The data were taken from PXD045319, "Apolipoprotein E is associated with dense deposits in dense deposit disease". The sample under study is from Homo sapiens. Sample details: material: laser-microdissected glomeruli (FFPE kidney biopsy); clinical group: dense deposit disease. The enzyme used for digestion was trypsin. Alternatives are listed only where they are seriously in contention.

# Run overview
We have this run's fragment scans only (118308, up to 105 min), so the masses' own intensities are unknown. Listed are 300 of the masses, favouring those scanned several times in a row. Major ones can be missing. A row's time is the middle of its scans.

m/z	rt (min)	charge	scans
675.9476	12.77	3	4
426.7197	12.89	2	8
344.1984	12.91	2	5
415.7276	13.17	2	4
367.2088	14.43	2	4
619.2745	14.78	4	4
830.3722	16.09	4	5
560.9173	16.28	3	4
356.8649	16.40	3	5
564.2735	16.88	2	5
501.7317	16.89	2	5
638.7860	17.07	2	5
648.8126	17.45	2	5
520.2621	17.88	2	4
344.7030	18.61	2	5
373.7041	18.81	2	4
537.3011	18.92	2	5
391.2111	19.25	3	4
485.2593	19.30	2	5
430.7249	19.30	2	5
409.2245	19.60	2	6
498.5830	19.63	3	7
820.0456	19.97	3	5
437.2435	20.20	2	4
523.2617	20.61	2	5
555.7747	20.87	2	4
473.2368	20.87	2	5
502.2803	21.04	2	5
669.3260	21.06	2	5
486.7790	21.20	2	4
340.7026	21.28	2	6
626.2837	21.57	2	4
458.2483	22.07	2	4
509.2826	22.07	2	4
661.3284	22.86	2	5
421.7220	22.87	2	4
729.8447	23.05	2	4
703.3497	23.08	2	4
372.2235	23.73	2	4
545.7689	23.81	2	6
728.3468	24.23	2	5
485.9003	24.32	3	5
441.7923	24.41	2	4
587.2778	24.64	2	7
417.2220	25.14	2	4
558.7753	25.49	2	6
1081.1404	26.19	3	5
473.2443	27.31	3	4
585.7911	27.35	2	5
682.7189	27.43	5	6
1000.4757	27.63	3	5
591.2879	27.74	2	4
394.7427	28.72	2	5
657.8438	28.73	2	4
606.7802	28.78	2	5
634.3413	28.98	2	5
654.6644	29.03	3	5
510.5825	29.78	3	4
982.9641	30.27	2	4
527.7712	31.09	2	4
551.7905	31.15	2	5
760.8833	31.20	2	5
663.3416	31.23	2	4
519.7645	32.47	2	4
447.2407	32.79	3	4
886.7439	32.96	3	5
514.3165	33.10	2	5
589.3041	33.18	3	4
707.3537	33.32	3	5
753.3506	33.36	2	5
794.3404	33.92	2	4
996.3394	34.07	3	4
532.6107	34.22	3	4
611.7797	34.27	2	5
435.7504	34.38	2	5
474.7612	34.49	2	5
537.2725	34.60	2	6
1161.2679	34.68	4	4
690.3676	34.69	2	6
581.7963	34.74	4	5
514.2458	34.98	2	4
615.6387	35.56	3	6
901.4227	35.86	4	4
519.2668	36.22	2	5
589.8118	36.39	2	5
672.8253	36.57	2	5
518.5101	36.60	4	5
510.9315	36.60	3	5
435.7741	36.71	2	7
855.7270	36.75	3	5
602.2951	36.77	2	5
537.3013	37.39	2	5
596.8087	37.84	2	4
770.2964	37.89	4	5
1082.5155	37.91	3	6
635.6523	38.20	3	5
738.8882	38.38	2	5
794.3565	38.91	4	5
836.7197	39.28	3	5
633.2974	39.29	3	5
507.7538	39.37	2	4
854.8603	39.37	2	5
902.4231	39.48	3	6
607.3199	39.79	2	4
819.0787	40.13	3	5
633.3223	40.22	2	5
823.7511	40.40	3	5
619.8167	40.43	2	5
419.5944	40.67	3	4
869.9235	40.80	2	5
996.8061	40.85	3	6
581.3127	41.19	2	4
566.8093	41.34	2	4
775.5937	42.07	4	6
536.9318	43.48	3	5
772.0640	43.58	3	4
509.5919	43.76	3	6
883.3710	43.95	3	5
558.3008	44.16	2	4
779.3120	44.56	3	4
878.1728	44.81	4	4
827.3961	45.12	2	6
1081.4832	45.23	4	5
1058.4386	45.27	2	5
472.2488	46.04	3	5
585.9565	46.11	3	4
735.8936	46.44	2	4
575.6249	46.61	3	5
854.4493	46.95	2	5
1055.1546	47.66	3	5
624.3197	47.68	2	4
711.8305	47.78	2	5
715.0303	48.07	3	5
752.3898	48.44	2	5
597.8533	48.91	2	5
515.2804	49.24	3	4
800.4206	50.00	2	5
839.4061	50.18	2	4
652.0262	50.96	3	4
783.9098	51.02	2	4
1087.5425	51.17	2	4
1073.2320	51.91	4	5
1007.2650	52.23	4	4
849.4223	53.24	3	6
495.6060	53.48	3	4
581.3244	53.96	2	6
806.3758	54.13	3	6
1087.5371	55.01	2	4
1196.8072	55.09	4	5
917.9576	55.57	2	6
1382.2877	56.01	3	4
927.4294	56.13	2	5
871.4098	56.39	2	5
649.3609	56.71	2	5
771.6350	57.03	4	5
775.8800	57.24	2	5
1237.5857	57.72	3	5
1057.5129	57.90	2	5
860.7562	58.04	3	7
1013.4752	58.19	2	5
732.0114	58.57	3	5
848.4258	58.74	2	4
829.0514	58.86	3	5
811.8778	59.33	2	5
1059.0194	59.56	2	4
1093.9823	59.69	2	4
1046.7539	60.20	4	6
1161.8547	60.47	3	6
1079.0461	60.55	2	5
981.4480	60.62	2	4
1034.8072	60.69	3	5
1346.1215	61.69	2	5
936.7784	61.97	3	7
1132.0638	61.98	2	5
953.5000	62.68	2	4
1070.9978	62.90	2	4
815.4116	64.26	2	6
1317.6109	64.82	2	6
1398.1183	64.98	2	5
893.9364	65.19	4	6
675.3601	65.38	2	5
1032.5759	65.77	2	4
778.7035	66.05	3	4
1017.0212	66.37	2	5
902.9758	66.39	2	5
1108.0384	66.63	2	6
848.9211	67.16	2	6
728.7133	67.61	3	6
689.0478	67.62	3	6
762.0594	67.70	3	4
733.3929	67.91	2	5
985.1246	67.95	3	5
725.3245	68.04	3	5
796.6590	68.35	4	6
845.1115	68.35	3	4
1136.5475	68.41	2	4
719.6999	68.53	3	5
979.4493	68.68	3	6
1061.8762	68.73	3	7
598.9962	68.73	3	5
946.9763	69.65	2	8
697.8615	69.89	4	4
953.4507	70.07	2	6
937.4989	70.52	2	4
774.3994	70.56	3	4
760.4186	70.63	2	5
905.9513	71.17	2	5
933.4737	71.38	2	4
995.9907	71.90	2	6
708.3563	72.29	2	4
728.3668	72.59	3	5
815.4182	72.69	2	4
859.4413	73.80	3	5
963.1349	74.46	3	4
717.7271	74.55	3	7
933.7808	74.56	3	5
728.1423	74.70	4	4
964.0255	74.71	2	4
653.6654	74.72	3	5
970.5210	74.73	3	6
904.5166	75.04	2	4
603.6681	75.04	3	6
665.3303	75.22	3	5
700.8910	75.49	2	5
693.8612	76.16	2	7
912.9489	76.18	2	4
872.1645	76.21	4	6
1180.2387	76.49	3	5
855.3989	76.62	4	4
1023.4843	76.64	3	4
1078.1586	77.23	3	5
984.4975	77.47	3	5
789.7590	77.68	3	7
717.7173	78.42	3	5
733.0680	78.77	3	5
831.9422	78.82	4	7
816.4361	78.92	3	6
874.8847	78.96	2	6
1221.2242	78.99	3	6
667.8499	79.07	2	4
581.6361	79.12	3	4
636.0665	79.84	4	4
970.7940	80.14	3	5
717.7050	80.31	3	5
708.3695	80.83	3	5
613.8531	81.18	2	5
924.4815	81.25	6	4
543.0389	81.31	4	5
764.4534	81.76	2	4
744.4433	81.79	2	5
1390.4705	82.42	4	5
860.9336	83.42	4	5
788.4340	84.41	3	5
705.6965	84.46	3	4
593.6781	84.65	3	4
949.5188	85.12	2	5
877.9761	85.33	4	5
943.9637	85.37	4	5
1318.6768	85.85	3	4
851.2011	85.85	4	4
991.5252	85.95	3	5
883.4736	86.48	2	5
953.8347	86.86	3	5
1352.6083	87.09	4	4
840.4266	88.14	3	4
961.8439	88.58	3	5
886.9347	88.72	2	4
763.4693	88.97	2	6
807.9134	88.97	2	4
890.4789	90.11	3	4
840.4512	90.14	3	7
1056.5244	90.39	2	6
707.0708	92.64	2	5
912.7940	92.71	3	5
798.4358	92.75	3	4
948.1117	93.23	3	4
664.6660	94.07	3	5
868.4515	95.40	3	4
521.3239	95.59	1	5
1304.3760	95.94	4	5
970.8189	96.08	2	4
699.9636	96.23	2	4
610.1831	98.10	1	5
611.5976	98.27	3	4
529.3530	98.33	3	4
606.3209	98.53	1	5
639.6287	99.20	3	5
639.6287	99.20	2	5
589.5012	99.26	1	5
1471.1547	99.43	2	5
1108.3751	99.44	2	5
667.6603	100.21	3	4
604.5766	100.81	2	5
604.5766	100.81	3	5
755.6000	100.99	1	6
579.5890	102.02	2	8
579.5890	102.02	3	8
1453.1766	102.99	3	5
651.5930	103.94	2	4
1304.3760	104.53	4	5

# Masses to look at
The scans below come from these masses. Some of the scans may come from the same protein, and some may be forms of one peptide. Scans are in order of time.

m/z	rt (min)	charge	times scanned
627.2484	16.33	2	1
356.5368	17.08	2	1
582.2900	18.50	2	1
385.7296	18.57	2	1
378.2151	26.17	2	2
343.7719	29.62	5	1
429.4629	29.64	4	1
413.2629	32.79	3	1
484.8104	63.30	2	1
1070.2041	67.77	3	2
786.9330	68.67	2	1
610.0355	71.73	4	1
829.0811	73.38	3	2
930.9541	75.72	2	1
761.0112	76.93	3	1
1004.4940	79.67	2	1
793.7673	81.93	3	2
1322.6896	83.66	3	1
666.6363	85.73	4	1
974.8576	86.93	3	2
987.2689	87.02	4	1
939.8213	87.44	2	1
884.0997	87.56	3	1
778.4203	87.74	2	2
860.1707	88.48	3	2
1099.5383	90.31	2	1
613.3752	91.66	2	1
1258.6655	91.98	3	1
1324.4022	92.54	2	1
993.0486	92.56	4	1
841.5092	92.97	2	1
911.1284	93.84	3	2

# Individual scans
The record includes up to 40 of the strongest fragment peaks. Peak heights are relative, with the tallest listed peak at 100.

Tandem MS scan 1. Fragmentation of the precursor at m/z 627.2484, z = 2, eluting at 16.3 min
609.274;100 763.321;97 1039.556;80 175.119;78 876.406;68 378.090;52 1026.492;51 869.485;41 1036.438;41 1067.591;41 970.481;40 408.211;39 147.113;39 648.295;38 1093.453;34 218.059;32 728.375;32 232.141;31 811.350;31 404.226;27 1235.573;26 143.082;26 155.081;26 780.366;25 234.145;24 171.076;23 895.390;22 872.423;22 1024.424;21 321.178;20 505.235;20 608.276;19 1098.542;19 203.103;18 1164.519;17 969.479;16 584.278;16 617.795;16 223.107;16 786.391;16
Peak annotations: [(175.119, "y1"), (218.059, "b2"), (378.090, "b3"), (404.226, "y3"), (648.295, "y5"), (763.321, "y6"), (876.406, "y7"), (1036.438, "y8"), (1093.453, "y9")]
Ranked matches:
#1 C[+57.0215]GC[+57.0215]LDEDTQR 99%
Protein: Epiplakin (EPPK1, P58107)

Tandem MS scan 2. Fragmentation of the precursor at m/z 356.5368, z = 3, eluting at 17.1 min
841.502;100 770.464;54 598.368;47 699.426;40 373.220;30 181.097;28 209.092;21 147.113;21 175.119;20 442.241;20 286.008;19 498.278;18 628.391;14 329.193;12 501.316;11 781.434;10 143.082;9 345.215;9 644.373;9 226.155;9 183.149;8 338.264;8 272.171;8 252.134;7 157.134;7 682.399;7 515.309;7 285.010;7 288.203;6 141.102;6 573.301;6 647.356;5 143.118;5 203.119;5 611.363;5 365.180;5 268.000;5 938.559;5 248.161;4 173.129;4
Peak annotations: [(143.082, "internal AA"), (175.119, "y1"), (209.092, "b2-H2O"), (272.171, "y2"), (498.278, "y4-NH3"), (515.309, "y4"), (611.363, "y5-NH3"), (628.391, "y5"), (682.399, "y6-NH3"), (699.426, "y6"), (770.464, "y7"), (841.502, "y8"), (938.559, "y9")]
Ranked matches:
#1 EPAAAISRPR 99%
Protein: Drebrin-like protein (DBNL, Q9UJU6)

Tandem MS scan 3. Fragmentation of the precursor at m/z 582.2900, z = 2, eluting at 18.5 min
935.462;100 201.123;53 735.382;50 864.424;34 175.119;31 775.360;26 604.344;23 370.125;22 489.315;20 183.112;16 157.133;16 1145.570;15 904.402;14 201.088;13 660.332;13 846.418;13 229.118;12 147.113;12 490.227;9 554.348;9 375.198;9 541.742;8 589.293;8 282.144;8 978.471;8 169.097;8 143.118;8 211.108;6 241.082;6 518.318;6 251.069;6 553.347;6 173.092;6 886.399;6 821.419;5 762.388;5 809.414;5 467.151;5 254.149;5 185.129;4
Peak annotations: [(173.092, "internal AE-CO"), (175.119, "y1"), (201.088, "internal AE"), (201.123, "a2"), (211.108, "b2-H2O"), (229.118, "b2"), (282.144, "b3-H2O"), (489.315, "y4"), (604.344, "y5"), (735.382, "y6"), (846.418, "y7-H2O"), (864.424, "y7"), (935.462, "y8")]
Ranked matches:
#1 EVAEMDSVKR 99%
Protein: Epiplakin (EPPK1, P58107)

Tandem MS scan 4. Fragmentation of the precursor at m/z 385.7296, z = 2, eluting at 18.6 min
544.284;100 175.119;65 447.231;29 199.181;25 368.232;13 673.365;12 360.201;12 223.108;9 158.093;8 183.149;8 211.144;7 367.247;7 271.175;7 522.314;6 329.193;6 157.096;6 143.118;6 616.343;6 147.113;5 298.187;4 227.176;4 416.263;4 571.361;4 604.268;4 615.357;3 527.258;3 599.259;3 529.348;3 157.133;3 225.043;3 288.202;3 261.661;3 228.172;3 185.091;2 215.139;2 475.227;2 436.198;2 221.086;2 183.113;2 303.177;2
Peak annotations: [(157.096, "internal PS-CO"), (158.093, "y1-NH3"), (175.119, "y1"), (183.149, "internal LP-CO"), (185.091, "internal PS"), (199.181, "a2"), (211.144, "internal LP"), (227.176, "b2"), (303.177, "y2"), (360.201, "y3"), (447.231, "y4"), (527.258, "y5-NH3"), (544.284, "y5")]
Ranked matches:
#1 LLPSGQR 98%
Protein: Epiplakin (EPPK1, P58107) (or a close relative)

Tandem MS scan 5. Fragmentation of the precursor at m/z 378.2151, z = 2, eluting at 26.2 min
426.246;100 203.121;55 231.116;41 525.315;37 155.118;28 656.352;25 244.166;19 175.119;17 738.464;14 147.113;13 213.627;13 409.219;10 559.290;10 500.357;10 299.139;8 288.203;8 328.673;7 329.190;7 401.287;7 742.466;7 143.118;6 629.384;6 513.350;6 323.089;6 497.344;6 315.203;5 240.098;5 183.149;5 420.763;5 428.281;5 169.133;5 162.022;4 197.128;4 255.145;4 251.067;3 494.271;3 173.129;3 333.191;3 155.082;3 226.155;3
Peak annotations: [(155.082, "internal PG"), (169.133, "internal VP-CO"), (175.119, "y1"), (197.128, "internal VP"), (203.121, "a2"), (213.627, "y4^2"), (231.116, "b2"), (255.145, "y2-NH3"), (329.190, "y3"), (426.246, "y4"), (525.315, "y5"), (656.352, "y6")]
Ranked matches:
#1 VMVPGPR 99%
Protein: Epiplakin (EPPK1, P58107)

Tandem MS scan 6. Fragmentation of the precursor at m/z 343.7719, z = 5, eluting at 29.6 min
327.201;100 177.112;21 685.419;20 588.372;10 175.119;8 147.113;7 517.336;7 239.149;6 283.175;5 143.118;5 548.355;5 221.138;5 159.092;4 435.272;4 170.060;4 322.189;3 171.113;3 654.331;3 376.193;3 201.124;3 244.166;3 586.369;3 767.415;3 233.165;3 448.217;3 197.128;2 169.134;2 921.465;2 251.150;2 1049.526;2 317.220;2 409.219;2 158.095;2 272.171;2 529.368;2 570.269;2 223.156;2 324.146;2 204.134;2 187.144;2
Peak annotations: [(158.095, "y1-NH3"), (159.092, "imm(W)"), (175.119, "y1"), (376.193, "y3"), (570.269, "y5"), (921.465, "y8"), (1049.526, "y10")]
Ranked matches:
#1 GWHWVGAHTLGHNSR 90%
Protein: N-acetylmuramoyl-L-alanine amidase (PGLYRP2, Q96PD5)

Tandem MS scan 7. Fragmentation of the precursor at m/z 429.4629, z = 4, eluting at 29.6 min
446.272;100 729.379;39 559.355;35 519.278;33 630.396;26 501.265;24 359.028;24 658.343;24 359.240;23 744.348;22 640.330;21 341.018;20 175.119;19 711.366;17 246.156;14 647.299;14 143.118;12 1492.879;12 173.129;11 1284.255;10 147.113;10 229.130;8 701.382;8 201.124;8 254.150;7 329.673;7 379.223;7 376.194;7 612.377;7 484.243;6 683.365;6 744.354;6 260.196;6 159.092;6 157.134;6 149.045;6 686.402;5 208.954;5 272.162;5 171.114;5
Peak annotations: [(159.092, "imm(W)"), (175.119, "y1"), (376.194, "y3"), (683.365, "y6")]
Ranked matches:
#1 GWHWVGAHTLGHNSR 60%
Protein: N-acetylmuramoyl-L-alanine amidase (PGLYRP2, Q96PD5), if the peptide is right

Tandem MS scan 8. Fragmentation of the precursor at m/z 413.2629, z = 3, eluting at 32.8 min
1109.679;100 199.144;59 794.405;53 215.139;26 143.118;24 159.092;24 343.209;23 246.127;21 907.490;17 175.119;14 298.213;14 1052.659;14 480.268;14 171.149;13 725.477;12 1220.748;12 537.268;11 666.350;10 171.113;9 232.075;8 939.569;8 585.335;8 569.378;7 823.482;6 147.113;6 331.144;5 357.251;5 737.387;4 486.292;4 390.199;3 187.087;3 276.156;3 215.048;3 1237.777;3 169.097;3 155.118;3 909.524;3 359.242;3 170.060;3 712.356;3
Peak annotations: [(169.097, "b2-NH3"), (175.119, "y1"), (298.213, "internal LAL"), (359.242, "y3"), (569.378, "y5"), (725.477, "y6"), (823.482, "y7-NH3"), (939.569, "y8"), (1052.659, "y9"), (1109.679, "y10"), (1237.777, "prec")]
Ranked matches:
#1 KGLVDRPLALR 99%
Protein: Epiplakin (EPPK1, P58107)
Probable second peptide in the scan: VAC[+57.0215]IGAWHPAR/3 at m/z 413.21, with b2 171.113, b3 331.144, y3 343.209, y4 480.268, y5 666.350, y6 737.387, y7 794.405, y8 907.490

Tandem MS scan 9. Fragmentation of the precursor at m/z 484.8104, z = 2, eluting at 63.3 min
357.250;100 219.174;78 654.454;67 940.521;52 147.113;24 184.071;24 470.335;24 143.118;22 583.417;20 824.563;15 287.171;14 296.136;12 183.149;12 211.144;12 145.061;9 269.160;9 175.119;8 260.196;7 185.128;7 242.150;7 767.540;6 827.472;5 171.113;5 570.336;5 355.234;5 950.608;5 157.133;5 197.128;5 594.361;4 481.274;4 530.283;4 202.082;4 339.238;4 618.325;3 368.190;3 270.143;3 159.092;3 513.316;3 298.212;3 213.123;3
Peak annotations: [(143.118, "internal GL-CO"), (145.061, "b2"), (147.113, "y1"), (157.133, "internal LA-CO"), (171.113, "internal GL"), (183.149, "internal LP-CO"), (184.071, "b3-H2O"), (185.128, "internal LA"), (202.082, "b3"), (211.144, "internal LP"), (242.150, "internal GLA"), (260.196, "y2"), (298.212, "internal LAL"), (339.238, "y3-H2O"), (355.234, "internal GLAL"), (357.250, "y3"), (368.190, "b5-H2O"), (470.335, "y4"), (481.274, "b6-H2O"), (583.417, "y5"), (594.361, "b7-H2O"), (654.454, "y6"), (767.540, "y7"), (824.563, "y8")]
Ranked matches:
#1 GSGLALLPLK 99%
Protein: Epiplakin (EPPK1, P58107)

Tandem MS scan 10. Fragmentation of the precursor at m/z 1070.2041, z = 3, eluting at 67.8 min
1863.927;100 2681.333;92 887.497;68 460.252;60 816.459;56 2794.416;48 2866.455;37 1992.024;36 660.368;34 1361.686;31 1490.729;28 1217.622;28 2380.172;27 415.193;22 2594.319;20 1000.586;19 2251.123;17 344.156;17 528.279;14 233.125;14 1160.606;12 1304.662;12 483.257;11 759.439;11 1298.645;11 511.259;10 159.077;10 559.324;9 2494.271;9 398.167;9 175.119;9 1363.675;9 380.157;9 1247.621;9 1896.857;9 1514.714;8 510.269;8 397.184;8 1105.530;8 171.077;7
Peak annotations: [(159.077, "b2"), (175.119, "y1"), (344.156, "b4"), (397.184, "b5-H2O"), (398.167, "b5-NH3"), (415.193, "b5"), (460.252, "y4"), (510.269, "b6-H2O"), (528.279, "b6"), (559.324, "y5"), (660.368, "y6"), (759.439, "y7"), (816.459, "y8"), (887.497, "y9"), (1000.586, "y10"), (1160.606, "y11"), (1217.622, "y12"), (1304.662, "y13"), (1361.686, "y14"), (1490.729, "y15"), (1863.927, "y18"), (1992.024, "y19"), (2251.123, "y21"), (2380.172, "y22"), (2594.319, "y24"), (2681.333, "y25"), (2794.416, "y26")]
Ranked matches:
#1 TGGQALSTLEC[+57.0215]VKPYLEGSGC[+57.0215]IAGVTVPSTR 99%
Protein: Epiplakin (EPPK1, P58107)

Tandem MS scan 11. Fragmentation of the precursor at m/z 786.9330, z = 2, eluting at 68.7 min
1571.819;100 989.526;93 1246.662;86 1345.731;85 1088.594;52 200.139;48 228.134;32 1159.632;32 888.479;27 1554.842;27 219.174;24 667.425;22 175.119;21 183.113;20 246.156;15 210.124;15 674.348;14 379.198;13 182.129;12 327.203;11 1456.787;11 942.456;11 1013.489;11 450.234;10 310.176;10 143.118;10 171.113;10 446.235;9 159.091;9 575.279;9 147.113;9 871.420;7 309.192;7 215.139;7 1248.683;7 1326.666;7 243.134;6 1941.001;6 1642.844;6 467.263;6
Peak annotations: [(143.118, "internal AV-CO"), (171.113, "internal AV"), (175.119, "y1"), (200.139, "a2"), (210.124, "b2-H2O"), (215.139, "internal TL"), (228.134, "b2"), (309.192, "b3-H2O"), (310.176, "b3-NH3"), (327.203, "b3"), (446.235, "y4"), (467.263, "b5-H2O"), (575.279, "y5"), (674.348, "y6"), (888.479, "y8"), (989.526, "y9"), (1088.594, "y10"), (1159.632, "y11"), (1246.662, "y12"), (1345.731, "y13")]
Ranked matches:
#1 QVVSAVTTLVEAAER 98%
Protein: Epiplakin (EPPK1, P58107)

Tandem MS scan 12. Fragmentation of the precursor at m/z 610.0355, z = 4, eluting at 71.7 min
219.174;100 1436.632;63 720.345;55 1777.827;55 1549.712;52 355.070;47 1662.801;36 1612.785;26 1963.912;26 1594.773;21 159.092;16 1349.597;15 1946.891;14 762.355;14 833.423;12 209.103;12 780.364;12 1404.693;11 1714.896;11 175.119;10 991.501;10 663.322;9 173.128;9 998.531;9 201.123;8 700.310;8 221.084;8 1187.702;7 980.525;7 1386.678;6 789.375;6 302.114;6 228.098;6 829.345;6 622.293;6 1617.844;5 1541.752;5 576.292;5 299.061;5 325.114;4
Peak annotations: [(159.092, "imm(W)"), (175.119, "y1"), (1349.597, "y10"), (1436.632, "y11"), (1549.712, "y12"), (1662.801, "y13"), (1777.827, "y14"), (1946.891, "y15-NH3"), (1963.912, "y15")]
Ranked matches:
#1 DGTSLWDLLSSC[+57.0215]HFTEEQRR 90%
Protein: Epiplakin (EPPK1, P58107)

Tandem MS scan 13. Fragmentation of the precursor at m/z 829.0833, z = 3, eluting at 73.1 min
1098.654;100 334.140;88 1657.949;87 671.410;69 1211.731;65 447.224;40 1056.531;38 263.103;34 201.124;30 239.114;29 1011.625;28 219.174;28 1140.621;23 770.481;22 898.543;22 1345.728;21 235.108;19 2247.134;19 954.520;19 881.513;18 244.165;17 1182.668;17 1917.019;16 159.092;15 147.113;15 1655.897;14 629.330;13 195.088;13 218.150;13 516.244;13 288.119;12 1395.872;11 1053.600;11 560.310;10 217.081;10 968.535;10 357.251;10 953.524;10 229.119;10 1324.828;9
Peak annotations: [(147.113, "y1"), (159.092, "imm(W)"), (239.114, "b2"), (968.535, "y8"), (1182.668, "y10"), (1345.728, "y11"), (2247.134, "y18")]
Ranked matches:
#1 THPDQFN[+0.9840]LWYTLDRPPIGWK 60%
#2 THPDQ[+0.9840]FNLWYTLDRPPIGWK 15%
#3 THPDQFNLWYTLDRPPIGWK selected as M+1 5%
Protein: NADH-cytochrome b5 reductase 2 (CYB5R2, Q6BCY4), if the peptide is right

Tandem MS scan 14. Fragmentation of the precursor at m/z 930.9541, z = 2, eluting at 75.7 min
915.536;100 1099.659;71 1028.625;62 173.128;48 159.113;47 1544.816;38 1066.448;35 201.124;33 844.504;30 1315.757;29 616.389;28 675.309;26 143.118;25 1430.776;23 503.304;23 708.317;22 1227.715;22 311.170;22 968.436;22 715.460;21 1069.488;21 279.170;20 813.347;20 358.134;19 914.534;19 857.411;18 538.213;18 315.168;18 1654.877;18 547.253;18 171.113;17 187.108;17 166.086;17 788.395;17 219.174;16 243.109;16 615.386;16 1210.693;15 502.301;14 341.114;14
Peak annotations: [(143.118, "a2"), (166.086, "y1"), (171.113, "b2"), (279.170, "y2"), (311.170, "b4-H2O"), (708.317, "b7"), (968.436, "b9"), (1069.488, "b10")]
Ranked matches:
#1 AVTGYTDPYTGQQISLF 90%
Protein: Epiplakin (EPPK1, P58107)

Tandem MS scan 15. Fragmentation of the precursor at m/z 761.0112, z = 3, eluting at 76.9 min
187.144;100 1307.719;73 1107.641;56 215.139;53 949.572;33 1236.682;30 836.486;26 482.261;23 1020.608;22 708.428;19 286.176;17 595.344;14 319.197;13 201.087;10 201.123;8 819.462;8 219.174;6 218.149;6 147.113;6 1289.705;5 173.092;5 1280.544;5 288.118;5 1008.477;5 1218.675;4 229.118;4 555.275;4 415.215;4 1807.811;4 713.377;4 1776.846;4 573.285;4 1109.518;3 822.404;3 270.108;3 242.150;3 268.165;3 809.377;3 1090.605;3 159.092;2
Peak annotations: [(159.092, "imm(W)"), (809.377, "y6"), (1280.544, "y10"), (1807.811, "y14")]
Ranked matches:
#1 DGTSLWDLLSSC[+57.0215]HFTEEQR 60%
Protein: Epiplakin (EPPK1, P58107), if the peptide is right

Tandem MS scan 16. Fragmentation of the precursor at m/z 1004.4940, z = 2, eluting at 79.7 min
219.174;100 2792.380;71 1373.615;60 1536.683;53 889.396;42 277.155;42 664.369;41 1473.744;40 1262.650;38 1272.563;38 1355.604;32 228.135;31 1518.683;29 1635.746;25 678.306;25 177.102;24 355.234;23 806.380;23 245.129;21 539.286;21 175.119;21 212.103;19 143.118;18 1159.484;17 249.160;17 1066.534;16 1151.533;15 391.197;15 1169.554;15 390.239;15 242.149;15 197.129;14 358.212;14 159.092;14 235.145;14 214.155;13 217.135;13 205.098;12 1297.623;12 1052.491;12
Peak annotations: [(177.102, "a2"), (205.098, "b2"), (355.234, "y3-H2O"), (391.197, "internal YVQ"), (678.306, "b12-H2O^2"), (1159.484, "b10"), (1272.563, "b11"), (1355.604, "b12-H2O"), (1373.615, "b12"), (1536.683, "b13"), (1635.746, "b14")]
Ranked matches:
#1 GFFDPNTHENLTYVQLL 90%
Protein: Epiplakin (EPPK1, P58107)

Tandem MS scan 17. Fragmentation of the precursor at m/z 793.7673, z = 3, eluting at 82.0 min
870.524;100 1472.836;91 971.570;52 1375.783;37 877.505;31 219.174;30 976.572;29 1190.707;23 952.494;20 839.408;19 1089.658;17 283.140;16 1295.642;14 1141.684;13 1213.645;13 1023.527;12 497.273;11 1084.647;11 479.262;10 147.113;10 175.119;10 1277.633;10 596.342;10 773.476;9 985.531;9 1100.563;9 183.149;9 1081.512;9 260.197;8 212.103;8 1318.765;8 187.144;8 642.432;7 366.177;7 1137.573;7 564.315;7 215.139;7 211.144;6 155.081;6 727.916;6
Peak annotations: [(175.119, "y1"), (187.144, "a2"), (215.139, "b2"), (366.177, "internal DHL"), (642.432, "y5"), (773.476, "y6"), (839.408, "b8"), (870.524, "y7"), (952.494, "b9"), (971.570, "y8"), (1023.527, "b10"), (1084.647, "y9"), (1137.573, "b12"), (1141.684, "y10"), (1277.633, "b14-H2O"), (1295.642, "b14")]
Ranked matches:
#1 TLADHLGMIAGGTGITPMLQLIR 99%
Protein: NADH-cytochrome b5 reductase 2 (CYB5R2, Q6BCY4)
Probable second peptide in the scan: IPGGATLVFEVELLK/2 at m/z 793.46, with y1 147.113, b2 211.144, y2 260.197, b6 497.273, y7 877.505, y8 976.572, b10 985.531, y9 1089.658, y10 1190.707, b12 1213.645, y12 1318.765, y13 1375.783, y14 1472.836

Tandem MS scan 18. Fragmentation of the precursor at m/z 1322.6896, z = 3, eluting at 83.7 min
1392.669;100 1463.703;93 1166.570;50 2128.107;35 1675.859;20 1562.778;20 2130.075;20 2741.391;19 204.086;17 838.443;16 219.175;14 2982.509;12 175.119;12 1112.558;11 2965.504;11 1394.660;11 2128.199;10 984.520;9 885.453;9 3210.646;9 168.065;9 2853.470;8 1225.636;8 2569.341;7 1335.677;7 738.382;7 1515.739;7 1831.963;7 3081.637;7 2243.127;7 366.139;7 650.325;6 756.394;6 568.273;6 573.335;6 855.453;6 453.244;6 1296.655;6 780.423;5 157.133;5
Peak annotations: [(157.133, "a2"), (175.119, "y1"), (453.244, "internal PAQGV"), (573.335, "y5"), (738.382, "b7-H2O"), (756.394, "b7"), (838.443, "y7"), (885.453, "b8"), (984.520, "b9"), (1112.558, "b10"), (1166.570, "y10"), (1225.636, "b11"), (1335.677, "y26^2"), (1392.669, "y12"), (1463.703, "y13"), (1562.778, "y14"), (1675.859, "y15"), (1831.963, "y17"), (2128.107, "y20"), (2243.127, "y21"), (2569.341, "y25"), (2741.391, "y27"), (2965.504, "y29-NH3"), (2982.509, "y29"), (3081.637, "y30"), (3210.646, "y31")]
Ranked matches:
#1 ALGQSWLEVQLATGGLVDPAQGVLVAPEPAC[+57.0215]HQGLLDR 90%
Protein: Epiplakin (EPPK1, P58107)

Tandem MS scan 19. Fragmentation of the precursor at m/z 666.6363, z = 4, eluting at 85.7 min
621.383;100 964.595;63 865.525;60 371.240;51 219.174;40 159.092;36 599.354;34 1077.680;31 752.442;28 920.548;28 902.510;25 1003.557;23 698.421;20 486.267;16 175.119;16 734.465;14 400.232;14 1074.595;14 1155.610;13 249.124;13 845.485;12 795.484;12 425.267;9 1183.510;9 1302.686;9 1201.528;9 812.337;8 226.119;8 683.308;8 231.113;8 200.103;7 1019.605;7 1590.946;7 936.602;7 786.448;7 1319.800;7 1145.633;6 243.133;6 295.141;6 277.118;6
Peak annotations: [(175.119, "y1"), (200.103, "internal AQ"), (243.133, "internal LE"), (371.240, "y3"), (486.267, "y4"), (599.354, "y5"), (698.421, "y6"), (752.442, "b8"), (845.485, "y7"), (865.525, "b9"), (902.510, "y8"), (936.602, "a10"), (964.595, "b10"), (1003.557, "y9"), (1074.595, "y10"), (1077.680, "b11"), (1145.633, "y11"), (1319.800, "b13")]
Ranked matches:
#1 GVLRPGTALVLLEAQAATGFVIDPVR 99%
Protein: Epiplakin (EPPK1, P58107)

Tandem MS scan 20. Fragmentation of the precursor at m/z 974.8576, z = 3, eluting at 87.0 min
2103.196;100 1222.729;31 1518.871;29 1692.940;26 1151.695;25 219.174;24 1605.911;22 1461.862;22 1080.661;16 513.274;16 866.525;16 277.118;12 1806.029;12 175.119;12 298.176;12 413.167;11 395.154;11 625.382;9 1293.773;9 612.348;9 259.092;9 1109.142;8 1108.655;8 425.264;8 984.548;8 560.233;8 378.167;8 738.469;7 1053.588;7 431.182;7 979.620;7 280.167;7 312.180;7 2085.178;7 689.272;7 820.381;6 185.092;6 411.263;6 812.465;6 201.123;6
Peak annotations: [(175.119, "y1"), (185.092, "internal PS"), (201.123, "internal SL"), (259.092, "b2"), (277.118, "internal FE"), (280.167, "internal LPS-H2O"), (298.176, "internal LPS"), (312.180, "y2"), (378.167, "internal TFE"), (411.263, "internal LPSL"), (413.167, "b4-H2O"), (425.264, "y3"), (431.182, "b4"), (560.233, "b5-H2O"), (625.382, "y5"), (689.272, "b6-H2O"), (738.469, "y6"), (820.381, "b7"), (866.525, "y7"), (979.620, "y8"), (1080.661, "y9"), (1108.655, "y22^2"), (1151.695, "y10"), (1222.729, "y11"), (1293.773, "y12"), (1461.862, "y14"), (1518.871, "y15"), (1605.911, "y16"), (1692.940, "y17"), (1806.029, "y18"), (2085.178, "y21-H2O"), (2103.196, "y21")]
Ranked matches:
#1 EEATFELPSLLSSGPAAAATLQLTVLHR 99%
Protein: Rab11 family-interacting protein 1 (RAB11FIP1, Q6WKZ4)

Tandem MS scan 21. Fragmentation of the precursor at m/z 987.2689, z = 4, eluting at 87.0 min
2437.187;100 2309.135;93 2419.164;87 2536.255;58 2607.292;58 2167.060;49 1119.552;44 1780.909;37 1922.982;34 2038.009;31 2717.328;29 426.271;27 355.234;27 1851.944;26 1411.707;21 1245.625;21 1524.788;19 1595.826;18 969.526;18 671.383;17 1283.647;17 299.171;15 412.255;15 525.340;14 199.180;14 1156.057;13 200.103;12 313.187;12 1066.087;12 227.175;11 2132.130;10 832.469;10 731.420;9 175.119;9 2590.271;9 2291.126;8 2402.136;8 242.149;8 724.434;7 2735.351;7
Peak annotations: [(175.119, "y1"), (671.383, "y6"), (1066.087, "y20^2"), (1245.625, "b11")]
Ranked matches:
#1 SFFQAATEHLLPMGTALPLLEAQAATHTLVDPITGQR 60%
Protein: Epiplakin (EPPK1, P58107), if the peptide is right
Probable second peptide in the scan: ILQAVQAAEDAAGQALQQADHTWATVVR/3 at m/z 987.84, with b2 227.175, b3 355.234, b4 426.271, b5 525.340, b7 724.434, y6 731.420, y7 832.469, y8 969.526, y11 1283.647, y12 1411.707, y13 1524.788, y14 1595.826, y16 1780.909, y17 1851.944, y18 1922.982, y19 2038.009, y20 2167.060, y22 2309.135, y23 2437.187, y24 2536.255, y25 2607.292, y26 2735.351

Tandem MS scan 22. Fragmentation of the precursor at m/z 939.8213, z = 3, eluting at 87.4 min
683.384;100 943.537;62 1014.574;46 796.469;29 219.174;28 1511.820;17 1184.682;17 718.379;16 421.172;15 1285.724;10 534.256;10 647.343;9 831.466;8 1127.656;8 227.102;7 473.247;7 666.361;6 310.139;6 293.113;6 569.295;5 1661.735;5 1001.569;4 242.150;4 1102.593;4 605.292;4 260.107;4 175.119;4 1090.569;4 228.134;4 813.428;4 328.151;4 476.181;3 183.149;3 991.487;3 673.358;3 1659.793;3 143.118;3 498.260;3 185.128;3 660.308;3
Peak annotations: [(175.119, "y1"), (185.128, "internal LA"), (227.102, "internal PE"), (242.150, "internal QL"), (260.107, "internal C[+57.0215]V"), (293.113, "b2"), (310.139, "internal PET-H2O"), (328.151, "internal PET"), (421.172, "b3"), (473.247, "y5"), (476.181, "internal C[+57.0215]VTD"), (498.260, "internal PETGL"), (534.256, "b4"), (569.295, "internal PETGLA"), (647.343, "b5"), (666.361, "y7-NH3"), (683.384, "y7"), (718.379, "b6"), (796.469, "y8"), (831.466, "b7"), (943.537, "y9"), (991.487, "b8"), (1014.574, "y10"), (1090.569, "b9"), (1127.656, "y11"), (1184.682, "y12"), (1285.724, "y13"), (1511.820, "y15")]
Ranked matches:
#1 YEQLLALC[+57.0215]VTDPETGLAFLPLSGGPR 99%
Protein: Epiplakin (EPPK1, P58107)

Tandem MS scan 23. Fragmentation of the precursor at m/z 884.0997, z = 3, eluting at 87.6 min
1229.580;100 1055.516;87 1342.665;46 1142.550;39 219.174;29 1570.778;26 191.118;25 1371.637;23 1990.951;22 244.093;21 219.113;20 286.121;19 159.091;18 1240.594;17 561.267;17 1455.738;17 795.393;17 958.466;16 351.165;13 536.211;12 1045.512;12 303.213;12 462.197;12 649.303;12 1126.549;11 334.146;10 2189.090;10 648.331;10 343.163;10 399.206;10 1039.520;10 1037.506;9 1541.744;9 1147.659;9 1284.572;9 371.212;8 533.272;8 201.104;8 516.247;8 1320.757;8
Peak annotations: [(159.091, "imm(W)"), (191.118, "a2"), (201.104, "b2-H2O"), (219.113, "b2"), (244.093, "internal DQ"), (303.213, "y2"), (343.163, "internal DQV"), (462.197, "b4"), (533.272, "a5"), (536.211, "internal SFWD"), (561.267, "b5"), (648.331, "y5"), (795.393, "y6"), (958.466, "y7"), (1037.506, "y8-H2O"), (1045.512, "y17^2"), (1055.516, "y8"), (1142.550, "y9"), (1229.580, "y10"), (1342.665, "y11"), (1455.738, "y12"), (1570.778, "y13"), (1990.951, "y16"), (2189.090, "y18")]
Ranked matches:
#1 FADQVVSFWDLLSSPYFTEDRK 99%
Protein: Epiplakin (EPPK1, P58107)

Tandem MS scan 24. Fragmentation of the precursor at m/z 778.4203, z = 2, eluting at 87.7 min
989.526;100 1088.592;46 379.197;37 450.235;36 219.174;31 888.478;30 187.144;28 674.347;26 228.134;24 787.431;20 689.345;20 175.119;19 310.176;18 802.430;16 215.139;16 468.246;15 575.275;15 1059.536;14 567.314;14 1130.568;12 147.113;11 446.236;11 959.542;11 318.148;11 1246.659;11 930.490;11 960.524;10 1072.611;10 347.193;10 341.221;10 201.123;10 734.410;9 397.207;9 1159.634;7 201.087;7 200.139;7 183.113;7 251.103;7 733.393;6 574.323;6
Against scan 11, this peptide measures about 17.03 Da lighter. Recurring here: scan 11's y4, y5, y6, y8, y9, y10, y11 and y12. Moved by the same mass: that scan's b3 to 310.176.
Peak annotations: [(175.119, "y1"), (183.113, "a2"), (187.144, "internal TL-CO"), (201.087, "internal EA"), (201.123, "internal VT"), (215.139, "internal TL"), (310.176, "b3"), (379.197, "b4-H2O"), (397.207, "b4"), (446.236, "y4"), (450.235, "b5-H2O"), (468.246, "b5"), (567.314, "b6"), (575.275, "y5"), (674.347, "y6"), (787.431, "y7"), (888.478, "y8"), (989.526, "y9"), (1088.592, "y10"), (1159.634, "y11"), (1246.659, "y12")]
Ranked matches:
#1 [-17.0265]-QVVSAVTTLVEAAER 99%
Protein: Epiplakin (EPPK1, P58107)

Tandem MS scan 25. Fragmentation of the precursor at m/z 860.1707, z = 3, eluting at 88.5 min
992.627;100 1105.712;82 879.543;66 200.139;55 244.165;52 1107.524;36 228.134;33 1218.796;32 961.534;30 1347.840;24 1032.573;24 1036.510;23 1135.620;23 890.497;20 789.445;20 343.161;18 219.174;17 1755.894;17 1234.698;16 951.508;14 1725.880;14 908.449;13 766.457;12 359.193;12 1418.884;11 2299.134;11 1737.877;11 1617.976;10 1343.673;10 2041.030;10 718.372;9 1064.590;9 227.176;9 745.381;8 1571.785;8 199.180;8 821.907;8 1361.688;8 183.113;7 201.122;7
Peak annotations: [(199.180, "internal LL-CO"), (227.176, "internal LL"), (244.165, "y2"), (359.193, "y3"), (766.457, "b8"), (789.445, "y7"), (879.543, "b9"), (890.497, "y8"), (961.534, "y9"), (992.627, "b10"), (1032.573, "y10"), (1105.712, "b11"), (1218.796, "b12"), (1343.673, "y13-NH3"), (1347.840, "b13"), (1418.884, "b14"), (1617.976, "b16")]
Ranked matches:
#1 GLLRPGTALILLEAQAATGFIIDPK 99%
Protein: Epiplakin (EPPK1, P58107)

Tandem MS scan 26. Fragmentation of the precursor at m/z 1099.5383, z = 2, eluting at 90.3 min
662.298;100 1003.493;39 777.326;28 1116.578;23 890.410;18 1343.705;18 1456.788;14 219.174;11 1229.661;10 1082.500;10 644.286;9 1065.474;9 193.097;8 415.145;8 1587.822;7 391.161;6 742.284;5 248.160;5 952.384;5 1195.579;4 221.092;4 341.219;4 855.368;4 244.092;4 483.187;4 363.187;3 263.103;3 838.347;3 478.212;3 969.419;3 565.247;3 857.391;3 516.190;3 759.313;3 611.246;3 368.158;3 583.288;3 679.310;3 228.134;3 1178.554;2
Peak annotations: [(193.097, "a2"), (221.092, "b2"), (228.134, "internal LN"), (244.092, "internal DQ"), (248.160, "y2"), (263.103, "internal FD"), (341.219, "internal LNL"), (363.187, "y3"), (368.158, "b3"), (391.161, "internal FDQ"), (415.145, "internal DPSD"), (478.212, "y4"), (483.187, "b4"), (516.190, "internal PSDDT"), (565.247, "y5"), (611.246, "b5"), (644.286, "y6-H2O"), (662.298, "y6"), (742.284, "b6"), (759.313, "y7-H2O"), (777.326, "y7"), (838.347, "b7-NH3"), (855.368, "b7"), (890.410, "y8"), (952.384, "b8-NH3"), (969.419, "b8"), (1003.493, "y9"), (1065.474, "b9-NH3"), (1082.500, "b9"), (1116.578, "y10"), (1178.554, "b10-NH3"), (1195.579, "b10"), (1229.661, "y11"), (1343.705, "y12"), (1456.788, "y13"), (1587.822, "y14")]
Ranked matches:
#1 GYFDQMLNLILLDPSDDTK 99%
Protein: Epiplakin (EPPK1, P58107)

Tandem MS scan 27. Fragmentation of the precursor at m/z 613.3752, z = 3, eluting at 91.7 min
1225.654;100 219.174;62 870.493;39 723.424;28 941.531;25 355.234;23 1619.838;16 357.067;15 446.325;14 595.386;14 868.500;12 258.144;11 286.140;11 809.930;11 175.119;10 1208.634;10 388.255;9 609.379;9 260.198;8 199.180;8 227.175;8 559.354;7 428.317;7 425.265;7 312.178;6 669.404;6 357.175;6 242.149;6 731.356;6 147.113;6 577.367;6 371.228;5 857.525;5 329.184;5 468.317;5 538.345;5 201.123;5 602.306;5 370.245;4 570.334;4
Peak annotations: [(147.113, "y1"), (258.144, "y2-H2O"), (371.228, "y3-H2O"), (570.334, "b5"), (595.386, "b11-H2O^2"), (669.404, "b6"), (723.424, "b7-NH3"), (857.525, "y7"), (868.500, "b8")]
Ranked matches:
#1 RALQTVAQLILELIEK 90%
Protein: Epiplakin (EPPK1, P58107)

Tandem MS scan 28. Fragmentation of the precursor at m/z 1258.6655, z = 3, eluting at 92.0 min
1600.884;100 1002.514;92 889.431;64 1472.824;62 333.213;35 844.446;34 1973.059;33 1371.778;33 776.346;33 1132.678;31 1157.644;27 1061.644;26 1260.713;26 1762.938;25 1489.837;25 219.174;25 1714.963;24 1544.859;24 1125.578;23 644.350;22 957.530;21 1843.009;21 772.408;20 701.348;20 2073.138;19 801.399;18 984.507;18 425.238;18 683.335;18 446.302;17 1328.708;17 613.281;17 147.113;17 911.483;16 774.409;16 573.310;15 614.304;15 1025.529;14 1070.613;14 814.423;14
Peak annotations: [(147.113, "y1"), (333.213, "y3"), (425.238, "internal PLVD"), (446.302, "y4"), (613.281, "b6"), (776.346, "b7"), (889.431, "b8"), (984.507, "b9-H2O"), (1002.514, "b9"), (1061.644, "y9"), (1132.678, "y10"), (1371.778, "y12-NH3"), (1472.824, "y13-NH3"), (1489.837, "y13"), (1762.938, "y16")]
Ranked matches:
#1 DPETGLYLLPLSSTQSPLVDSATQQAFQNLLLSVK 90%
Protein: Epiplakin (EPPK1, P58107)
Probable second peptide in the scan: AGTLTVEELGATLTSLLAQAQAQAR/2 at m/z 1257.18, with y5 573.310, y6 644.350, y7 772.408, b8 801.399

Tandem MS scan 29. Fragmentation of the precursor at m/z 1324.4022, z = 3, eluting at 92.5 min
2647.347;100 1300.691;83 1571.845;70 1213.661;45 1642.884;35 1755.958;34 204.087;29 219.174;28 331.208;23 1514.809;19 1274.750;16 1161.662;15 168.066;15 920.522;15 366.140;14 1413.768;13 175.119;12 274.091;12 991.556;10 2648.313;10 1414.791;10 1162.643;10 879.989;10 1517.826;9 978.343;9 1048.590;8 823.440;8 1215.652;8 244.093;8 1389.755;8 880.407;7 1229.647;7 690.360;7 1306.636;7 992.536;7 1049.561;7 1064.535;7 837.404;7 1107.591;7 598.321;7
Peak annotations: [(175.119, "y1"), (244.093, "internal DQ"), (331.208, "y3"), (598.321, "y11-H2O^2"), (690.360, "y6"), (823.440, "b15^2"), (879.989, "b16^2"), (920.522, "b8"), (991.556, "b9"), (1048.590, "b10"), (1049.561, "y20^2"), (1161.662, "b11"), (1162.643, "y22^2"), (1213.661, "y11"), (1274.750, "b12"), (1300.691, "y12"), (1389.755, "b13"), (1413.768, "y13"), (1514.809, "y14"), (1517.826, "b14"), (1571.845, "y15"), (1642.884, "y16"), (1755.958, "y17")]
Ranked matches:
#1 VTVHQLLEAGIIDQQLLDQVLAGTISPEALLLMDGVR selected as M+2 99%
Protein: Epiplakin (EPPK1, P58107)

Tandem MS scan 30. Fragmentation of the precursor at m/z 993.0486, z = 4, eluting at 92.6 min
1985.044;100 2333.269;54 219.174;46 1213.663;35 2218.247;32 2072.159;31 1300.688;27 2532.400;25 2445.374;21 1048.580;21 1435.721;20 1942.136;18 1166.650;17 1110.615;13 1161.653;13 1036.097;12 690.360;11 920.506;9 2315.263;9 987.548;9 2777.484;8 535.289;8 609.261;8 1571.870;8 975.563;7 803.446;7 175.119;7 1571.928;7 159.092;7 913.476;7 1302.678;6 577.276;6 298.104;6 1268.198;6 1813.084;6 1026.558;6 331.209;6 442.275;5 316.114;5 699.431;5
Peak annotations: [(175.119, "y1"), (331.209, "y3"), (577.276, "y5"), (690.360, "y6"), (803.446, "y7"), (920.506, "b8"), (1048.580, "b10"), (1161.653, "b11"), (1213.663, "y11"), (1300.688, "y12")]
Ranked matches:
#1 VTVHQLLEAGIIDQQLLDQVLAGTISPEALLLMDGVR 90%
Protein: Epiplakin (EPPK1, P58107)

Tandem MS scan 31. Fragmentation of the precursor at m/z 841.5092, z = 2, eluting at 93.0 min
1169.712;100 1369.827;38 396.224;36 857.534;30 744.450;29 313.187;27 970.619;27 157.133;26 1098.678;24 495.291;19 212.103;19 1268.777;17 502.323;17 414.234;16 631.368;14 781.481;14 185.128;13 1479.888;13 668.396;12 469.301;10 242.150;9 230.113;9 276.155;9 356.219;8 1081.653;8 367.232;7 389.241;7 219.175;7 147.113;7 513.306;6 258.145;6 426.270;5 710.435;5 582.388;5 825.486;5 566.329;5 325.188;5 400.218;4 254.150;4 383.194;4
Against scan 27, the neutral mass is about 156.10 Da lighter. Shared peaks include that scan's y1 and y7. Shifted by that mass: scan 27's b5 to 414.234 (b4 here), b6 to 513.306 (b5 here).
Peak annotations: [(147.113, "y1"), (157.133, "a2"), (185.128, "b2"), (212.103, "internal QT-H2O"), (230.113, "internal QT"), (242.150, "internal LQ"), (258.145, "y2-H2O"), (276.155, "y2"), (313.187, "b3"), (356.219, "internal ILE"), (389.241, "y3"), (396.224, "b4-H2O"), (400.218, "internal QTVA"), (414.234, "b4"), (426.270, "internal AQLI"), (469.301, "internal LILE"), (495.291, "b5-H2O"), (502.323, "y4"), (513.306, "b5"), (566.329, "b6-H2O"), (631.368, "y5"), (744.450, "y6"), (825.486, "b8"), (857.534, "y7"), (970.619, "y8"), (1081.653, "y9-NH3"), (1098.678, "y9"), (1169.712, "y10"), (1268.777, "y11"), (1369.827, "y12"), (1479.888, "y13-H2O")]
Ranked matches:
#1 ALQTVAQLILELIEK 99%
Protein: Epiplakin (EPPK1, P58107)

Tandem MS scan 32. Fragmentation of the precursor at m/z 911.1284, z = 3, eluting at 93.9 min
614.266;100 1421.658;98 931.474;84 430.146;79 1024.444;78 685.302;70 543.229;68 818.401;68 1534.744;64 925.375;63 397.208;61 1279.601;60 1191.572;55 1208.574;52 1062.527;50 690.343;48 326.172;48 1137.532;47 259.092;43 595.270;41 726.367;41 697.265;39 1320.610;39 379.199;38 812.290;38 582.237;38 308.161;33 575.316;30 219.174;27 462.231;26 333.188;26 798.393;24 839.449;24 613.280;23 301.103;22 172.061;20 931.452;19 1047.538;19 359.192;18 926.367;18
Peak annotations: [(259.092, "internal EE"), (308.161, "b3-H2O"), (326.172, "b3"), (333.188, "y3"), (359.192, "internal LSSA"), (379.199, "b4-H2O"), (397.208, "b4"), (462.231, "y4"), (575.316, "y5"), (595.270, "b6-H2O"), (613.280, "b6"), (690.343, "y6"), (726.367, "b7"), (818.401, "y7"), (839.449, "b8"), (1062.527, "y9"), (1191.572, "y10"), (1320.610, "y11"), (1421.658, "y12"), (1534.744, "y13")]
Ranked matches:
#1 [-17.0265]-QITASELLSSAIITEEMLQDLETGR 99%
Protein: Epiplakin (EPPK1, P58107)

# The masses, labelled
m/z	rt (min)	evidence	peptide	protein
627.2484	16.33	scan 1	C[+57.0215]GC[+57.0215]LDEDTQR	EPPK1
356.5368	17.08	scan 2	EPAAAISRPR	DBNL
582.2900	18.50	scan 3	EVAEMDSVKR	EPPK1
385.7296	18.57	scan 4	LLPSGQR	EPPK1 (or a close relative)
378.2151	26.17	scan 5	VMVPGPR	EPPK1
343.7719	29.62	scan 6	GWHWVGAHTLGHNSR	PGLYRP2
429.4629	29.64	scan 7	GWHWVGAHTLGHNSR (uncertain)	PGLYRP2, if the peptide is right
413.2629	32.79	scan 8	KGLVDRPLALR	EPPK1
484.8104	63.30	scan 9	GSGLALLPLK	EPPK1
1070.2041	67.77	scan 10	TGGQALSTLEC[+57.0215]VKPYLEGSGC[+57.0215]IAGVTVPSTR	EPPK1
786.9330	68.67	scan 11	QVVSAVTTLVEAAER	EPPK1
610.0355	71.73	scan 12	DGTSLWDLLSSC[+57.0215]HFTEEQRR	EPPK1
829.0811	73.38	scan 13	THPDQFN[+0.9840]LWYTLDRPPIGWK (uncertain)	CYB5R2, if the peptide is right
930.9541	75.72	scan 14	AVTGYTDPYTGQQISLF	EPPK1
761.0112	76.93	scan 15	DGTSLWDLLSSC[+57.0215]HFTEEQR (uncertain)	EPPK1, if the peptide is right
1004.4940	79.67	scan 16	GFFDPNTHENLTYVQLL	EPPK1
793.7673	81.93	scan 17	TLADHLGMIAGGTGITPMLQLIR	CYB5R2
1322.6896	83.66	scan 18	ALGQSWLEVQLATGGLVDPAQGVLVAPEPAC[+57.0215]HQGLLDR	EPPK1
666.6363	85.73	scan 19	GVLRPGTALVLLEAQAATGFVIDPVR	EPPK1
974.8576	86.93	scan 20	EEATFELPSLLSSGPAAAATLQLTVLHR	RAB11FIP1
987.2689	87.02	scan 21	SFFQAATEHLLPMGTALPLLEAQAATHTLVDPITGQR (uncertain)	EPPK1, if the peptide is right
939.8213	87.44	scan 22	YEQLLALC[+57.0215]VTDPETGLAFLPLSGGPR	EPPK1
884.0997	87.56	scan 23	FADQVVSFWDLLSSPYFTEDRK	EPPK1
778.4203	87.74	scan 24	[-17.0265]-QVVSAVTTLVEAAER	EPPK1
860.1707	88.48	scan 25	GLLRPGTALILLEAQAATGFIIDPK	EPPK1
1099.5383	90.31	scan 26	GYFDQMLNLILLDPSDDTK	EPPK1
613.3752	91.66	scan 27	RALQTVAQLILELIEK	EPPK1
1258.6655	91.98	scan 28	DPETGLYLLPLSSTQSPLVDSATQQAFQNLLLSVK	EPPK1
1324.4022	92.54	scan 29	VTVHQLLEAGIIDQQLLDQVLAGTISPEALLLMDGVR selected as M+2	EPPK1
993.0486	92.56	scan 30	VTVHQLLEAGIIDQQLLDQVLAGTISPEALLLMDGVR	EPPK1
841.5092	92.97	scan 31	ALQTVAQLILELIEK	EPPK1
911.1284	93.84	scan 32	[-17.0265]-QITASELLSSAIITEEMLQDLETGR	EPPK1

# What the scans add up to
- Scans 1, 3, 4, 5, 8, 9, 10, 11, 12, 14, 16, 18, 19, 22, 23, 24, 25, 26, 27, 28, 29, 30, 31 and 32: 22 peptides of Epiplakin (EPPK1, P58107). These scans cover residues 145-182, 223-232, 383-393, 421-430, 448-473, 633-657, 687-703, 747-765, 788-822, 887-923, 937-943, 1140-1159, 1194-1200, 1500-1514, 1556-1565, 1789-1810, 1878-1908, 2149-2164, 2180-2204, 2252-2277 and 2385-2401 of its 5088 residues. 1 of the peptides could also come from a close relative. Scans 15 and 21 may belong here too.